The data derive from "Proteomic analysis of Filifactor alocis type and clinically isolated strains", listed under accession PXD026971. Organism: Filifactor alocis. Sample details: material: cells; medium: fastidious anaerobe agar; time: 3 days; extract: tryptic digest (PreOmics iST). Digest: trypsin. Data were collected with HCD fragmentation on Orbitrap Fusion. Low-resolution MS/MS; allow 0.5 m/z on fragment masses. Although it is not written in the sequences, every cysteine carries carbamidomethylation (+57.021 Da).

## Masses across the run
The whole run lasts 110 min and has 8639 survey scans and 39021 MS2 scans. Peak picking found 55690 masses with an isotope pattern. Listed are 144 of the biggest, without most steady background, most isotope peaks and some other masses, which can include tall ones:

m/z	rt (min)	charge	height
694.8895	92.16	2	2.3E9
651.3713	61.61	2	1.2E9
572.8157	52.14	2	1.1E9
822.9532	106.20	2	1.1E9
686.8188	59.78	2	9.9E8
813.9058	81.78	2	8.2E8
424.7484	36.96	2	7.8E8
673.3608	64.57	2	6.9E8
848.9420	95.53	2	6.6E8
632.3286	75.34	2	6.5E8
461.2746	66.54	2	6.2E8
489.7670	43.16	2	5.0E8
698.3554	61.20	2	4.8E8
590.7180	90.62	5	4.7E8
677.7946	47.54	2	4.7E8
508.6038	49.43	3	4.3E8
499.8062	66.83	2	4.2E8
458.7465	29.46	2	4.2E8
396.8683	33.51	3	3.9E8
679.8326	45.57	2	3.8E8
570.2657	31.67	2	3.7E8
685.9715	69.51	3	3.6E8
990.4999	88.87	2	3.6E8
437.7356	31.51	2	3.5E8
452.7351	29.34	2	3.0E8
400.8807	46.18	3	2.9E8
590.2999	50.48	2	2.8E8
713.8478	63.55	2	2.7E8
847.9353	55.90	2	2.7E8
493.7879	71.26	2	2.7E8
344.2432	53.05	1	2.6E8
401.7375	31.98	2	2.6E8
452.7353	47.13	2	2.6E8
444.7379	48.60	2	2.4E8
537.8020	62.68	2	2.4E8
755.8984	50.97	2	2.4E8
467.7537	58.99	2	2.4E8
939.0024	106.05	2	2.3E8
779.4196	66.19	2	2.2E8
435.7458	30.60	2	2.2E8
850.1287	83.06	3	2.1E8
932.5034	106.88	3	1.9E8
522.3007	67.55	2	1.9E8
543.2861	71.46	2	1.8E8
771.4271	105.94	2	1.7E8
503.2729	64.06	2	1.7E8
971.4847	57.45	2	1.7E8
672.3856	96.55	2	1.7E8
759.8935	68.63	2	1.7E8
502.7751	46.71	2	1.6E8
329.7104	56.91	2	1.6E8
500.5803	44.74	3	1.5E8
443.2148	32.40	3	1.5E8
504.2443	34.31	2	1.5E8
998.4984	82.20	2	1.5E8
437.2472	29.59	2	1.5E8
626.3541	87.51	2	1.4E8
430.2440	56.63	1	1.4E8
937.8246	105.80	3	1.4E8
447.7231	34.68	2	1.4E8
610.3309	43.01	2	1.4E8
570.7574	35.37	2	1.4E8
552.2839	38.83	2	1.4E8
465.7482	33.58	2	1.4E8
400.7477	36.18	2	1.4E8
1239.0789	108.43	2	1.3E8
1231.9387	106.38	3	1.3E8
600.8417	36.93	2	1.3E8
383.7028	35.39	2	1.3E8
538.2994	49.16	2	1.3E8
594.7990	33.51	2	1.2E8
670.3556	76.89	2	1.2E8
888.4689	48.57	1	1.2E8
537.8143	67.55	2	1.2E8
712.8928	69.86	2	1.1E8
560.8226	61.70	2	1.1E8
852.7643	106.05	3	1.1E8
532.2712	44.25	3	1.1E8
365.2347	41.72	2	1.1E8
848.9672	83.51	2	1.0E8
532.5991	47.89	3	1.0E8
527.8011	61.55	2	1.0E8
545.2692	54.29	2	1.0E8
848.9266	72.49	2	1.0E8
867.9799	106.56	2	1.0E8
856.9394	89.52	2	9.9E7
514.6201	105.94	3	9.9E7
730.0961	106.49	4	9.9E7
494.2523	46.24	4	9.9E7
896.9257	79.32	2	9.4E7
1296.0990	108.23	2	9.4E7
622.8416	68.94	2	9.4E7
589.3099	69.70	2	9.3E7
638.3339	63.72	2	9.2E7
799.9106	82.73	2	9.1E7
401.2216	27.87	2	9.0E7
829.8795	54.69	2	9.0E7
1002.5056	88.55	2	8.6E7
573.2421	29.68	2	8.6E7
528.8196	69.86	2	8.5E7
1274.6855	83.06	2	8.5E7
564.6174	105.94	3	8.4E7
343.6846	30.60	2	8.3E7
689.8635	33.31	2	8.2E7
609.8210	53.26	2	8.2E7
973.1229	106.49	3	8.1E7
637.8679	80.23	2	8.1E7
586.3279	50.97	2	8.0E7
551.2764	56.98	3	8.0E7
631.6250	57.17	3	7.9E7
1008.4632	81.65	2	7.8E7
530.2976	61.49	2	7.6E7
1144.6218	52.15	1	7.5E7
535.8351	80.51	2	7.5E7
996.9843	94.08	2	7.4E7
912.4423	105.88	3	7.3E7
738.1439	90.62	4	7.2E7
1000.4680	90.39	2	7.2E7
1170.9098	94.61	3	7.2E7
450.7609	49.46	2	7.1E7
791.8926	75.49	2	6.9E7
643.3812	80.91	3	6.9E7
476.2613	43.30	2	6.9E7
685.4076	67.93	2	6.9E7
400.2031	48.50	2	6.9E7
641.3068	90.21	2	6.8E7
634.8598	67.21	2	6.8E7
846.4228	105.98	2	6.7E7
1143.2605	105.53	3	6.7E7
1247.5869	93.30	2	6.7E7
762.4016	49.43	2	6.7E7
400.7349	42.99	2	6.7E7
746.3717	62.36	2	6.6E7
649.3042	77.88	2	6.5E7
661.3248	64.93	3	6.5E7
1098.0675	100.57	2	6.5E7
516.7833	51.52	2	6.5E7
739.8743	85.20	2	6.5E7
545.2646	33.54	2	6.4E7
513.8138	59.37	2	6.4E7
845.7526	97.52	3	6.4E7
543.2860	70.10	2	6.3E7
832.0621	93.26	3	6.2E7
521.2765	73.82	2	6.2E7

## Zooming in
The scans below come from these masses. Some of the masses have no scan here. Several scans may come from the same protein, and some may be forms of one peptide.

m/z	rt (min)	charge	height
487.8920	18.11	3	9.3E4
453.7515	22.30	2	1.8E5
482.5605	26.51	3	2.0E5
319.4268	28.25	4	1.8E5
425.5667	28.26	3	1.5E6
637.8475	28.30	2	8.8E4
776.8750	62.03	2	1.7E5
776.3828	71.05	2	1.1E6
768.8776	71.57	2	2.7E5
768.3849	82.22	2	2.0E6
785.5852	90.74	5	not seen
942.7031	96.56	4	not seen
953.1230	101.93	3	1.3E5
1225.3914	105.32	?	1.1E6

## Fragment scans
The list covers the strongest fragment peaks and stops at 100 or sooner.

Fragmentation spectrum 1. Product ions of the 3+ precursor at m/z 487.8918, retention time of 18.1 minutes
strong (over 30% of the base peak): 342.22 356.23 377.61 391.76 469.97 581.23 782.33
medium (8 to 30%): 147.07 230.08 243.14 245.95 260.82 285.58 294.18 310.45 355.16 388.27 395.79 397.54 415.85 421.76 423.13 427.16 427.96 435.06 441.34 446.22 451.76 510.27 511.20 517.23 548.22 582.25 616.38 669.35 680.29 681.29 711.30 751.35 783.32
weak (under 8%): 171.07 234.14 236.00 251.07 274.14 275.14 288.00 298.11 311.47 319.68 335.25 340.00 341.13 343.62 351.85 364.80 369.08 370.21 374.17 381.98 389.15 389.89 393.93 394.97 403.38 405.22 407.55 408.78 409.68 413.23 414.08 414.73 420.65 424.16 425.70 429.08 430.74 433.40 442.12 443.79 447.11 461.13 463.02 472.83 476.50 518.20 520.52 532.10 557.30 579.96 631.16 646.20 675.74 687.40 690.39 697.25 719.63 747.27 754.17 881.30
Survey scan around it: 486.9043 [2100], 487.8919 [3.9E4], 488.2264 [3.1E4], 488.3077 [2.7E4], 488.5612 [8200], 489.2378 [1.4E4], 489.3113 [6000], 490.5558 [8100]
Top hit: LHHCYAVASEM(ox)K
ID confidence: 0.99
Protein: HDIG domain protein (HMPREF0389_01446, D6GTK8)
Peak identities: y1 at 147.07, b2 at 251.07, y2 at 294.18, b5^2 at 356.23, b3 at 388.27, b6^2 at 391.76, y3 at 423.13, b7^2 at 441.34, y4 at 510.27, b4 at 548.22, y5 at 581.23, y5 M+1 at 582.25, y6 at 680.29, b5 at 711.30, y7 at 751.35, b6 at 782.33, b6 M+1 at 783.32

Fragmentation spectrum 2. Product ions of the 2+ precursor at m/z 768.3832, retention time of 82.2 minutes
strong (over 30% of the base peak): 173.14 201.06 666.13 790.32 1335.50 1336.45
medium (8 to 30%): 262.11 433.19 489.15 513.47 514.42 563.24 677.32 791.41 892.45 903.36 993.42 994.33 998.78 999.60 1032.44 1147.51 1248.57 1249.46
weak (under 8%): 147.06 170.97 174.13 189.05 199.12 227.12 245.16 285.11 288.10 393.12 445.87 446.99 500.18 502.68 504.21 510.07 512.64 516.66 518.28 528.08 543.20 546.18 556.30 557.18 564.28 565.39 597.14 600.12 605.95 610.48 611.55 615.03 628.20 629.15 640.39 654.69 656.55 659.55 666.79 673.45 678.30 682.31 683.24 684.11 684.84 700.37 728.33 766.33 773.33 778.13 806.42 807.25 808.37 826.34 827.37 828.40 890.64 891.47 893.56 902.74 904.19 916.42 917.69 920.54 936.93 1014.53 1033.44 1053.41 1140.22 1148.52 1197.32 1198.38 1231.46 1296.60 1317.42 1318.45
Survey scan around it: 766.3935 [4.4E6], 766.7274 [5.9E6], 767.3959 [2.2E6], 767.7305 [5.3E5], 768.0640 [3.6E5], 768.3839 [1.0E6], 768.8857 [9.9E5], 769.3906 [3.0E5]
Top hit: TVSTDEIINGLMDK
ID confidence: 0.99
Protein: HDIG domain protein (HMPREF0389_01446, D6GTK8)
Peak identities: y1 at 147.06, a2 at 173.14, b2 at 201.06, y2 at 262.11, b3 at 288.10, y3 at 393.12, y4-NH3 at 489.15, b5 at 504.21, y5-NH3 at 546.18, y5 at 563.24, y5 M+1 at 564.28, y6 at 677.32, y6 M+1 at 678.30, b7-H2O at 728.33, y7-NH3 at 773.33, y7 at 790.32, y7 M+1 at 791.41, y8 at 903.36, y8 M+1 at 904.19, y9-H2O at 1014.53, y9 at 1032.44, y9 M+1 at 1033.44, y10 at 1147.51, y10 M+1 at 1148.52, y11 at 1248.57, y11 M+1 at 1249.46, y12 at 1335.50, y12 M+1 at 1336.45

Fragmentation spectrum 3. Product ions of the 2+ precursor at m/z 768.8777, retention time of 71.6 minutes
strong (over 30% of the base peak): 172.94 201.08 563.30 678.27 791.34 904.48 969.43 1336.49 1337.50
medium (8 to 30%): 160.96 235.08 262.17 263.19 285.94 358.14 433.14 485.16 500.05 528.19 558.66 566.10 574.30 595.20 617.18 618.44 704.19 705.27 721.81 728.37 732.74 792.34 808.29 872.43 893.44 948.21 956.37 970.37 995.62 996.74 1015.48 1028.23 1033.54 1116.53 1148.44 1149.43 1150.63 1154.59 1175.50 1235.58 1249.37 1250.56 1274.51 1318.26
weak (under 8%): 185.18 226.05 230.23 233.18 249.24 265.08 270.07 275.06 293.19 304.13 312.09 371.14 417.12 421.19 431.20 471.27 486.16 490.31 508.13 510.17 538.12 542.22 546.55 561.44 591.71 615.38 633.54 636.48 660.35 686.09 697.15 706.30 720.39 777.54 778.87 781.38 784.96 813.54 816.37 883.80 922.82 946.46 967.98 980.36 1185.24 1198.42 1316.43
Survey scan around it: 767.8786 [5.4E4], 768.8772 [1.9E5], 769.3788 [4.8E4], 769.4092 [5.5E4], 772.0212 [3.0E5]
Against scan 2, the neutral mass is about 0.99 Da heavier. Recurring here: scan 2's b2, y2 and y5.
Top hit: TVSTDEIIN(deam)GLMDK
ID confidence: 0.99
Protein: HDIG domain protein (HMPREF0389_01446, D6GTK8)
Peak identities: a2 at 172.94, b2 at 201.08, y2 at 262.17, b3-H2O at 270.07, b4-H2O at 371.14, y5 at 563.30, b6-H2O at 615.38, y6 at 678.27, b7-H2O at 728.37, y7 at 791.34, y7 M+1 at 792.34, y8 at 904.48, a9 at 946.46, b9-H2O at 956.37, y9-H2O at 1015.48, y9 at 1033.54, y10 at 1148.44, y10 M+1 at 1149.43, y11 at 1249.37, y11 M+1 at 1250.56, y12 at 1336.49, y12 M+1 at 1337.50

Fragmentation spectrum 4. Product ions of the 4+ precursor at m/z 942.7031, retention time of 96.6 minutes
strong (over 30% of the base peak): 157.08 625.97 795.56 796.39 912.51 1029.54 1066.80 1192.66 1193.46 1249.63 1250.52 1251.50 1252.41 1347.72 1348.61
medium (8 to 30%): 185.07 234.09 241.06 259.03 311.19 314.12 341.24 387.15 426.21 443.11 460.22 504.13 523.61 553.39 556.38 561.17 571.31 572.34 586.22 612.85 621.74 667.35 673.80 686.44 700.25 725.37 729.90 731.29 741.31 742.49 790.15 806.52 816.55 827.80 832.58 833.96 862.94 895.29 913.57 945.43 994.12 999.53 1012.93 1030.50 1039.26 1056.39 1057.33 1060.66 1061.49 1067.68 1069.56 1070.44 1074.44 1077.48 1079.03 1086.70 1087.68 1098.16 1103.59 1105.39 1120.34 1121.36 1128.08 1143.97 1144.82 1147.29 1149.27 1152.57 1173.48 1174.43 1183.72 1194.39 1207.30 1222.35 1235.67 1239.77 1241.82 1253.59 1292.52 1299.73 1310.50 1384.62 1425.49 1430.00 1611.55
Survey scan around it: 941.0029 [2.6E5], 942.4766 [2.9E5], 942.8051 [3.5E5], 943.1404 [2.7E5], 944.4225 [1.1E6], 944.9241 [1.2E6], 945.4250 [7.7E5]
Top hit: LAEEQPDKYPVNPNDAYVLGMLHDIGYQFTDSK
ID confidence: 0.99
Protein: HDIG domain protein (HMPREF0389_01446, D6GTK8)
Peak identities: a2 at 157.08, b2 at 185.07, y2 at 234.09, b3 at 314.12, b4 at 443.11, b5 at 571.31, b10^2 at 586.22, y6 at 725.37, b13^2 at 741.31, y21^3 at 795.56, y14^2 at 806.52, y15^2 at 862.94, y16^2 at 912.51, y8 at 945.43, y17^2 at 994.12, y18^2 at 1029.54, b9-H2O at 1056.39, b9-H2O M+1 at 1057.33, y28^3 at 1066.80, b9 at 1074.44, b19^2 at 1079.03, y20^2 at 1143.97, y10 at 1173.48, y21^2 at 1192.66, y22^2 at 1249.63, y11-H2O at 1292.52, y11 at 1310.50, y24^2 at 1347.72, b12 at 1384.62, y14 at 1611.55

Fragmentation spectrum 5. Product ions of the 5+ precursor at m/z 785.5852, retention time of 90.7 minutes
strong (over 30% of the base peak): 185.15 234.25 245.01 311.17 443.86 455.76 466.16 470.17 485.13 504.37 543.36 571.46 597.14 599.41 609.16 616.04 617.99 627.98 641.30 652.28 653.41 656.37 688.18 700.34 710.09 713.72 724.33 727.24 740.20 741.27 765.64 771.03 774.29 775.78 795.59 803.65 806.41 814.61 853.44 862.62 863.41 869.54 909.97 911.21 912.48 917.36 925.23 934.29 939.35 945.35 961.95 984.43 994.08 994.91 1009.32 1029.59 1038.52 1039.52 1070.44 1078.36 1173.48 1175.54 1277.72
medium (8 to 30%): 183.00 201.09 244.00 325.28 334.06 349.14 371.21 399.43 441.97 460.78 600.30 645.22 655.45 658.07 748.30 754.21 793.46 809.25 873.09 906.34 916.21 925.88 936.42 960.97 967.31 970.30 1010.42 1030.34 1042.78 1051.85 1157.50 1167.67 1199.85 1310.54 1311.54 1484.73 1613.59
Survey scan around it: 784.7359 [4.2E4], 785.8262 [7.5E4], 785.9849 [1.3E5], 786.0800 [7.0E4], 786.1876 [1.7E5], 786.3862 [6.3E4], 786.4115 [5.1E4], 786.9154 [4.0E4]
Against scan 4, this peptide measures about 156.11 Da heavier. Shared peaks include that scan's y8, y10, y11, y17^2, y18^2 and y21^3. Moved by the same mass, divided by the ion's charge: scan 4's b3 to 470.17 (b4 here), b5 to 727.24 (b6 here), b19^2 to 1157.50 (b20^2 here).
Top hit: RLAEEQPDKYPVNPNDAYVLGMLHDIGYQFTDSK
ID confidence: 0.99
Protein: HDIG domain protein (HMPREF0389_01446, D6GTK8)
Peak identities: y3 at 349.14, b4 at 470.17, y5 at 597.14, b10^2 at 616.04, b6 at 727.24, b13^2 at 771.03, y21^3 at 795.59, b8 at 939.35, y8 at 945.35, y17^2 at 994.08, y18^2 at 1029.59, b20^2 at 1157.50, y10 at 1173.48, y11 at 1310.54

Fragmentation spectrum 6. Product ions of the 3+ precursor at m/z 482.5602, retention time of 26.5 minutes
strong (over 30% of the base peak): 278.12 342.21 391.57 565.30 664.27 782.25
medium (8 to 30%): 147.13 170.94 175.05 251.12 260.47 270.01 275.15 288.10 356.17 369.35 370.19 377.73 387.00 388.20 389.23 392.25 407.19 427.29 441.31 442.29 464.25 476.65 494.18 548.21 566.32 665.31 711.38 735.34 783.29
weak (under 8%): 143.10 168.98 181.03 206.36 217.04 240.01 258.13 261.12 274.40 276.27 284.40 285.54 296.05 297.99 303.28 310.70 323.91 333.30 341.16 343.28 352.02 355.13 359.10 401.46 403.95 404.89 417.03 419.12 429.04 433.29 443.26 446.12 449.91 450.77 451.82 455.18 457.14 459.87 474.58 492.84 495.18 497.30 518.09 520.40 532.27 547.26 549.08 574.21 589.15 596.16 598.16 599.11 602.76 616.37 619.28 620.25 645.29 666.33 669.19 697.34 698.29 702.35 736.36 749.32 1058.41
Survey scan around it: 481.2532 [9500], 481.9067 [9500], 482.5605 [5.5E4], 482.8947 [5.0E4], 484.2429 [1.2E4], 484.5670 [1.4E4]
Compared with scan 1, the neutral mass is about 15.99 Da lighter. Shared peaks include that scan's b3, b4, b5, b5^2, b6, b6^2, b7^2 and y1. Moved by the same mass: that scan's y2 to 278.12, y3 to 407.19, y4 to 494.18, y5 to 565.30, y6 to 664.27.
Top hit: LHHCYAVASEMK
ID confidence: 0.99
Protein: HDIG domain protein (HMPREF0389_01446, D6GTK8)
Peak identities: y1 at 147.13, b2 at 251.12, y2-NH3 at 261.12, y2 at 278.12, b5^2 at 356.17, b3 at 388.20, b6^2 at 391.57, y3 at 407.19, b7^2 at 441.31, y4 at 494.18, y4 M+1 at 495.18, y5-H2O at 547.26, b4 at 548.21, b4 M+1 at 549.08, y5 at 565.30, y5 M+1 at 566.32, y6 at 664.27, y6 M+1 at 665.31, b5 at 711.38, y7 at 735.34, y7 M+1 at 736.36, b6 at 782.25, b6 M+1 at 783.29, y9 at 1058.41

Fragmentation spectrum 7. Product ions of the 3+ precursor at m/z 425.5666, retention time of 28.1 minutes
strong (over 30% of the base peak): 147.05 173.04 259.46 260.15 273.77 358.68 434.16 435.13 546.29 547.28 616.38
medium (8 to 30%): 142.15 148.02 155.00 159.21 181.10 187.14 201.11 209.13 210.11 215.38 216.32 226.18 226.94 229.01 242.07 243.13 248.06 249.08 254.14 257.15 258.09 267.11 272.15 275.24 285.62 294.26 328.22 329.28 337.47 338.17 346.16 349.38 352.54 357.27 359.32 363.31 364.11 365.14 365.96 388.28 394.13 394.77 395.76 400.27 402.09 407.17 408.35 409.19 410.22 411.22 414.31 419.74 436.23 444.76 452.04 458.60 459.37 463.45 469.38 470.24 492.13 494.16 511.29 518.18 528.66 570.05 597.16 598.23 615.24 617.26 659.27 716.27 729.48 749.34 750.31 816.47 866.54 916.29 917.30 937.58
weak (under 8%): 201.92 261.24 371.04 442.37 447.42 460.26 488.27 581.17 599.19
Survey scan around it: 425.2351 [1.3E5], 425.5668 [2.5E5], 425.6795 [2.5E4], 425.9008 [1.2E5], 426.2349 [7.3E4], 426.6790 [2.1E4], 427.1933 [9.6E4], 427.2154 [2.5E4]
Top hit: AEHAHIGAEVLK
ID confidence: 0.99
Protein: HDIG domain protein (HMPREF0389_01446, D6GTK8)
Peak identities: y1 at 147.05, a2 at 173.04, b2 at 201.11, y2 at 260.15, b5^2 at 273.77, b3 at 338.17, b7^2 at 358.68, y3 at 359.32, b4 at 409.19, y8^2 at 434.16, y9^2 at 469.38, y4 at 488.27, b5 at 546.29, b5 M+1 at 547.28, y6 at 616.38, y6 M+1 at 617.26, b6 at 659.27, b7 at 716.27, y7 at 729.48, y8 at 866.54, y9 at 937.58

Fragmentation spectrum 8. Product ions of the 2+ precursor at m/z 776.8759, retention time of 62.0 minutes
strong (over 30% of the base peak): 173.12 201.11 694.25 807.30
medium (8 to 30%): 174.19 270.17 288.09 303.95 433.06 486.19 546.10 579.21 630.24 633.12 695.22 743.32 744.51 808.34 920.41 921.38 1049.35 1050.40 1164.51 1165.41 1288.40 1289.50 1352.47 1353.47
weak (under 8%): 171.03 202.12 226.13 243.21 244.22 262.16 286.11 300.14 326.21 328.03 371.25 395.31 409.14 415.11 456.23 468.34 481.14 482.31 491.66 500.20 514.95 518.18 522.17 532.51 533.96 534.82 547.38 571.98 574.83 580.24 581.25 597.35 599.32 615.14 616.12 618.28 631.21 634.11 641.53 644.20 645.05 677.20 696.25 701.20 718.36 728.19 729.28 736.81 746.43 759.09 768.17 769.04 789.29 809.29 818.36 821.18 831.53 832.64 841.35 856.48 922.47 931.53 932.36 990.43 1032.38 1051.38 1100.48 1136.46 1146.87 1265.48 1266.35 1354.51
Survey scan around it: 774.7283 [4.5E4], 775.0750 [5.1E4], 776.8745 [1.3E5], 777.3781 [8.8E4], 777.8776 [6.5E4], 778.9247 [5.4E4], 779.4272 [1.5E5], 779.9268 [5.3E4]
Against scan 3, the neutral mass is about 16.00 Da heavier. The peaks in common include scan 3's b2 and y2. Shifted by that mass: that scan's y5 to 579.21, y6 to 694.25, y7 to 807.30, y8 to 920.41, y9 to 1049.35.
Top hit: TVSTDEIIN(deam)GLM(ox)DK
ID confidence: 0.98
Protein: HDIG domain protein (HMPREF0389_01446, D6GTK8)
Peak identities: a2 at 173.12, b2 at 201.11, y2 at 262.16, b3-H2O at 270.17, b3 at 288.09, y3 at 409.14, b5-H2O at 486.19, y4 at 522.17, y5 at 579.21, y5 M+1 at 580.24, b6-H2O at 615.14, b6 at 633.12, y6 at 694.25, y6 M+1 at 695.22, b7-H2O at 728.19, b7 at 746.43, y7-H2O at 789.29, y7 at 807.30, y7 M+1 at 808.34, b8-H2O at 841.35, y8 at 920.41, y8 M+1 at 921.38, y9 at 1049.35, y10 at 1164.51, y10 M+1 at 1165.41, y11 at 1265.48, y11 M+1 at 1266.35, y12 at 1352.47, y12 M+1 at 1353.47

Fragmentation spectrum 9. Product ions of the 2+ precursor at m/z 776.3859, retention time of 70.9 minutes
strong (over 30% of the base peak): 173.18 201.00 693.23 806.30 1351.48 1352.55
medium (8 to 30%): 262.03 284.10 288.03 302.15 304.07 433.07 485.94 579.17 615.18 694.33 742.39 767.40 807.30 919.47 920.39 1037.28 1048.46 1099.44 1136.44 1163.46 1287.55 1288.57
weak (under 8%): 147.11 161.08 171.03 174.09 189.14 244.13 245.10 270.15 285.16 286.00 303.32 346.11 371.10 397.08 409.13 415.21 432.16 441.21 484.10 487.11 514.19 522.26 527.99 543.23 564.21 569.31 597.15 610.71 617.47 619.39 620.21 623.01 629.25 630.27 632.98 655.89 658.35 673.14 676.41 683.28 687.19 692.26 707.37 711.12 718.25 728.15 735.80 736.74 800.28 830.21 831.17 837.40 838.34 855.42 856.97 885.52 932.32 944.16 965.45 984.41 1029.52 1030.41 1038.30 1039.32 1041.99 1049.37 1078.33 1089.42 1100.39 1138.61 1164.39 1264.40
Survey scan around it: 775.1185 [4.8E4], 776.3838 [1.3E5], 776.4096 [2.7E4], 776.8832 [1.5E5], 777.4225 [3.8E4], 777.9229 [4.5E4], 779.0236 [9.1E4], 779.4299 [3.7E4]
Against scan 8, the neutral mass is about 0.98 Da lighter. Recurring here: that scan's b2, b3, y2, y3, y4 and y5.
Top hit: TVSTDEIINGLM(ox)DK
ID confidence: 0.99
Protein: HDIG domain protein (HMPREF0389_01446, D6GTK8)
Peak identities: y1 at 147.11, a2 at 173.18, b2 at 201.00, y2-H2O at 244.13, y2-NH3 at 245.10, y2 at 262.03, b3 at 288.03, b4-H2O at 371.10, y3 at 409.13, y4 at 522.26, y5 at 579.17, b6-H2O at 615.18, y6 at 693.23, y6 M+1 at 694.33, a7 at 718.25, p-H2O^2 at 767.40, y7 at 806.30, y7 M+1 at 807.30, y8 at 919.47, y8 M+1 at 920.39, y9 at 1048.46, y9 M+1 at 1049.37, y10 at 1163.46, y10 M+1 at 1164.39, y12 at 1351.48, y12 M+1 at 1352.55

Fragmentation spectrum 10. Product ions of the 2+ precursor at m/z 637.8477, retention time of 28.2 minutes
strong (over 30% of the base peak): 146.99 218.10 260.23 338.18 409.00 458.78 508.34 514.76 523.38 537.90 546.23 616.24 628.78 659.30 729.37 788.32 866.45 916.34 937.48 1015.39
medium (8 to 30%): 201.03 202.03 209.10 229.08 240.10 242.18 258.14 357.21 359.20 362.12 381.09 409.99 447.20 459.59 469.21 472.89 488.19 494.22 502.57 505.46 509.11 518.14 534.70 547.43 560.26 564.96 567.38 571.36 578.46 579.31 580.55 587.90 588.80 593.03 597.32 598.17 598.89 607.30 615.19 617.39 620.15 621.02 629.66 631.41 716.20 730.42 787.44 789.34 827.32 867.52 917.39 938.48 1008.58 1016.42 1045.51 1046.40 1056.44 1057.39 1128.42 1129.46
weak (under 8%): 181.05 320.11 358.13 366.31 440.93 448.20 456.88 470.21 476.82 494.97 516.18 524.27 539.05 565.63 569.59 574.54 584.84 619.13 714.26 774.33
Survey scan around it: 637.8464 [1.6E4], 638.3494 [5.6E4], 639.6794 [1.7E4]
The same neutral mass as scan 7, in a different charge state and at about the same time. The peaks in common include that scan's y2, y3, y4, y6, y7, y8, y9 and y9^2.
Top hit: AEHAHIGAEVLK
ID confidence: 0.99
Protein: HDIG domain protein (HMPREF0389_01446, D6GTK8)
Peak identities: y1 at 146.99, b2 at 201.03, y2-H2O at 242.18, y2 at 260.23, b3-H2O at 320.11, b3 at 338.18, y3 at 359.20, a4 at 381.09, b4 at 409.00, b4 M+1 at 409.99, b9^2 at 458.78, y9^2 at 469.21, y4 at 488.19, b10^2 at 508.34, a5 at 518.14, y10^2 at 537.90, b5 at 546.23, y6 at 616.24, y6 M+1 at 617.39, p-H2O^2 at 628.78, b6 at 659.30, b7 at 716.20, y7 at 729.37, y7 M+1 at 730.42, b8 at 787.44, y8 at 866.45, y8 M+1 at 867.52, b9 at 916.34, b9 M+1 at 917.39, y9 at 937.48, y9 M+1 at 938.48, b10 at 1015.39, b10 M+1 at 1016.42

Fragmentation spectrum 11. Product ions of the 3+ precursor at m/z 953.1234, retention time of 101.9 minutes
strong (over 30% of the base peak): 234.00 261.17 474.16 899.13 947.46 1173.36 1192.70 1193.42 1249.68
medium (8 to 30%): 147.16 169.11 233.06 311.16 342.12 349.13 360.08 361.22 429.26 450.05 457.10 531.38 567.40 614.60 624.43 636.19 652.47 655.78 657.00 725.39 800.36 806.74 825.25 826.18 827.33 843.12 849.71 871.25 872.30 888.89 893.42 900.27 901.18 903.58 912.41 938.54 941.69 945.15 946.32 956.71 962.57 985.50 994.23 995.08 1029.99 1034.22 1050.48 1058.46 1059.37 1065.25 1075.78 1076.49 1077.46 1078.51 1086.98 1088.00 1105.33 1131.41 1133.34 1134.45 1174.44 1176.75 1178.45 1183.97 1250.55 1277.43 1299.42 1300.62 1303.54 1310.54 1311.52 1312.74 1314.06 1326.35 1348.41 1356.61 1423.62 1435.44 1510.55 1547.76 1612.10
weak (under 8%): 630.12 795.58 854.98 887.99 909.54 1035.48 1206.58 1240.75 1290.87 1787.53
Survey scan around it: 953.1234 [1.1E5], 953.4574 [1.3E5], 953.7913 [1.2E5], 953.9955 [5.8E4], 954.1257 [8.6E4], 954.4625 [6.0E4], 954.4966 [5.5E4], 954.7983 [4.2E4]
Relative to scan 4, this peptide measures about 910.43 Da lighter. Shared peaks include scan 4's y6, y10, y11, y16^2, y17^2, y21^2, y21^3 and y22^2. Shifted by that mass: that scan's b12 to 474.16 (b4 here).
Top hit: YPVNPNDAYVLGMLHDIGYQFTDSK
ID confidence: 0.99
Protein: HDIG domain protein (HMPREF0389_01446, D6GTK8)
Peak identities: y1 at 147.16, a2 at 233.06, y2 at 234.00, b2 at 261.17, b3-H2O at 342.12, y3 at 349.13, b3 at 360.08, y4 at 450.05, b4-NH3 at 457.10, b4 at 474.16, b12^2 at 652.47, y11^2 at 655.78, y6 at 725.39, y21^3 at 795.58, b7 at 800.36, b15^2 at 843.12, b8 or y7-NH3 at 871.25, y24^3 at 899.13, y16^2 at 912.41, b18^2 at 985.50, y17^2 at 994.23, y9 at 1058.46, y19^2 at 1086.98, b10 at 1133.34, y10 at 1173.36, y10 M+1 at 1174.44, y21^2 at 1192.70, y22-H2O^2 at 1240.75, y22^2 at 1249.68, b12 at 1303.54, y11 at 1310.54, y11 M+1 at 1311.52, y12 at 1423.62, b14 at 1547.76

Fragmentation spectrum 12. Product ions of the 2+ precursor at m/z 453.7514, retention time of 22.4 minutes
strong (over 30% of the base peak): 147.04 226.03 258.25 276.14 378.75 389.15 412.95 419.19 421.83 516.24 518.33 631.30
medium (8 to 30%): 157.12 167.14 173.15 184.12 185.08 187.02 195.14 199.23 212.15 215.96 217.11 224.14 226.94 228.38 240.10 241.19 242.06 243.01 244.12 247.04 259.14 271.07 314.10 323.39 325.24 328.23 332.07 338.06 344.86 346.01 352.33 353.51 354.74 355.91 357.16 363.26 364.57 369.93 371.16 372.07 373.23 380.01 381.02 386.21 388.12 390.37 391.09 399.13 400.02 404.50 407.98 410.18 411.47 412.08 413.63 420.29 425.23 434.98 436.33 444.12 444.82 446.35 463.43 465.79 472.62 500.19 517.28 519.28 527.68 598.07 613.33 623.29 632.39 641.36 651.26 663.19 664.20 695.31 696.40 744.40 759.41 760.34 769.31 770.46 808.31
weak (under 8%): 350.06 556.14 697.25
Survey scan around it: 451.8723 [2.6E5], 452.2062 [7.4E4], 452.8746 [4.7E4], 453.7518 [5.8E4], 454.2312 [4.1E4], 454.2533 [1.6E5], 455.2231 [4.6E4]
Top hit: M(ox)KELLEK
ID confidence: 0.35
Alternatives: M(ox)KLELEK (0.25)
Different peptides fit this precursor.
Peak identities for the leading candidate: y1 at 147.04, y2 at 276.14, b3-NH3 at 388.12, y3 at 389.15, p-H2O^2 at 444.82, b4-H2O at 500.19, b4 at 518.33, b4 M+1 at 519.28, b5-H2O or y5-H2O at 613.33, y5 at 631.30, y5 M+1 at 632.39, y6 at 759.41, b6 at 760.34

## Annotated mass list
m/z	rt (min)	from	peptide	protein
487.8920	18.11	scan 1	LHHCYAVASEM(ox)K	HDIG domain protein (D6GTK8)
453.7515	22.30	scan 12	M(ox)KELLEK (only a guess)	-
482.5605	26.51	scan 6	LHHCYAVASEMK	HDIG domain protein (D6GTK8)
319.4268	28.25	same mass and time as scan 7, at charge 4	AEHAHIGAEVLK	HDIG domain protein (D6GTK8)
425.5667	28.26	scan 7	AEHAHIGAEVLK	HDIG domain protein (D6GTK8)
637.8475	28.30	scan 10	AEHAHIGAEVLK	HDIG domain protein (D6GTK8)
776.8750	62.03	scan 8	TVSTDEIIN(deam)GLM(ox)DK	HDIG domain protein (D6GTK8)
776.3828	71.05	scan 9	TVSTDEIINGLM(ox)DK	HDIG domain protein (D6GTK8)
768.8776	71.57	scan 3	TVSTDEIIN(deam)GLMDK	HDIG domain protein (D6GTK8)
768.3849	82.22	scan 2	TVSTDEIINGLMDK	HDIG domain protein (D6GTK8)
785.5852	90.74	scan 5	RLAEEQPDKYPVNPNDAYVLGMLHDIGYQFTDSK	HDIG domain protein (D6GTK8)
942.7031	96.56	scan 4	LAEEQPDKYPVNPNDAYVLGMLHDIGYQFTDSK	HDIG domain protein (D6GTK8)
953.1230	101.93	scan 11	YPVNPNDAYVLGMLHDIGYQFTDSK	HDIG domain protein (D6GTK8)
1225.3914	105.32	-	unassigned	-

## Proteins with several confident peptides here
- Scans 1, 2, 3, 4, 5, 6, 7, 8, 9, 10 and 11: 6 peptides of HDIG domain protein (HMPREF0389_01446, D6GTK8). These scans cover residues 8-65 and 99-112 of its 117 residues.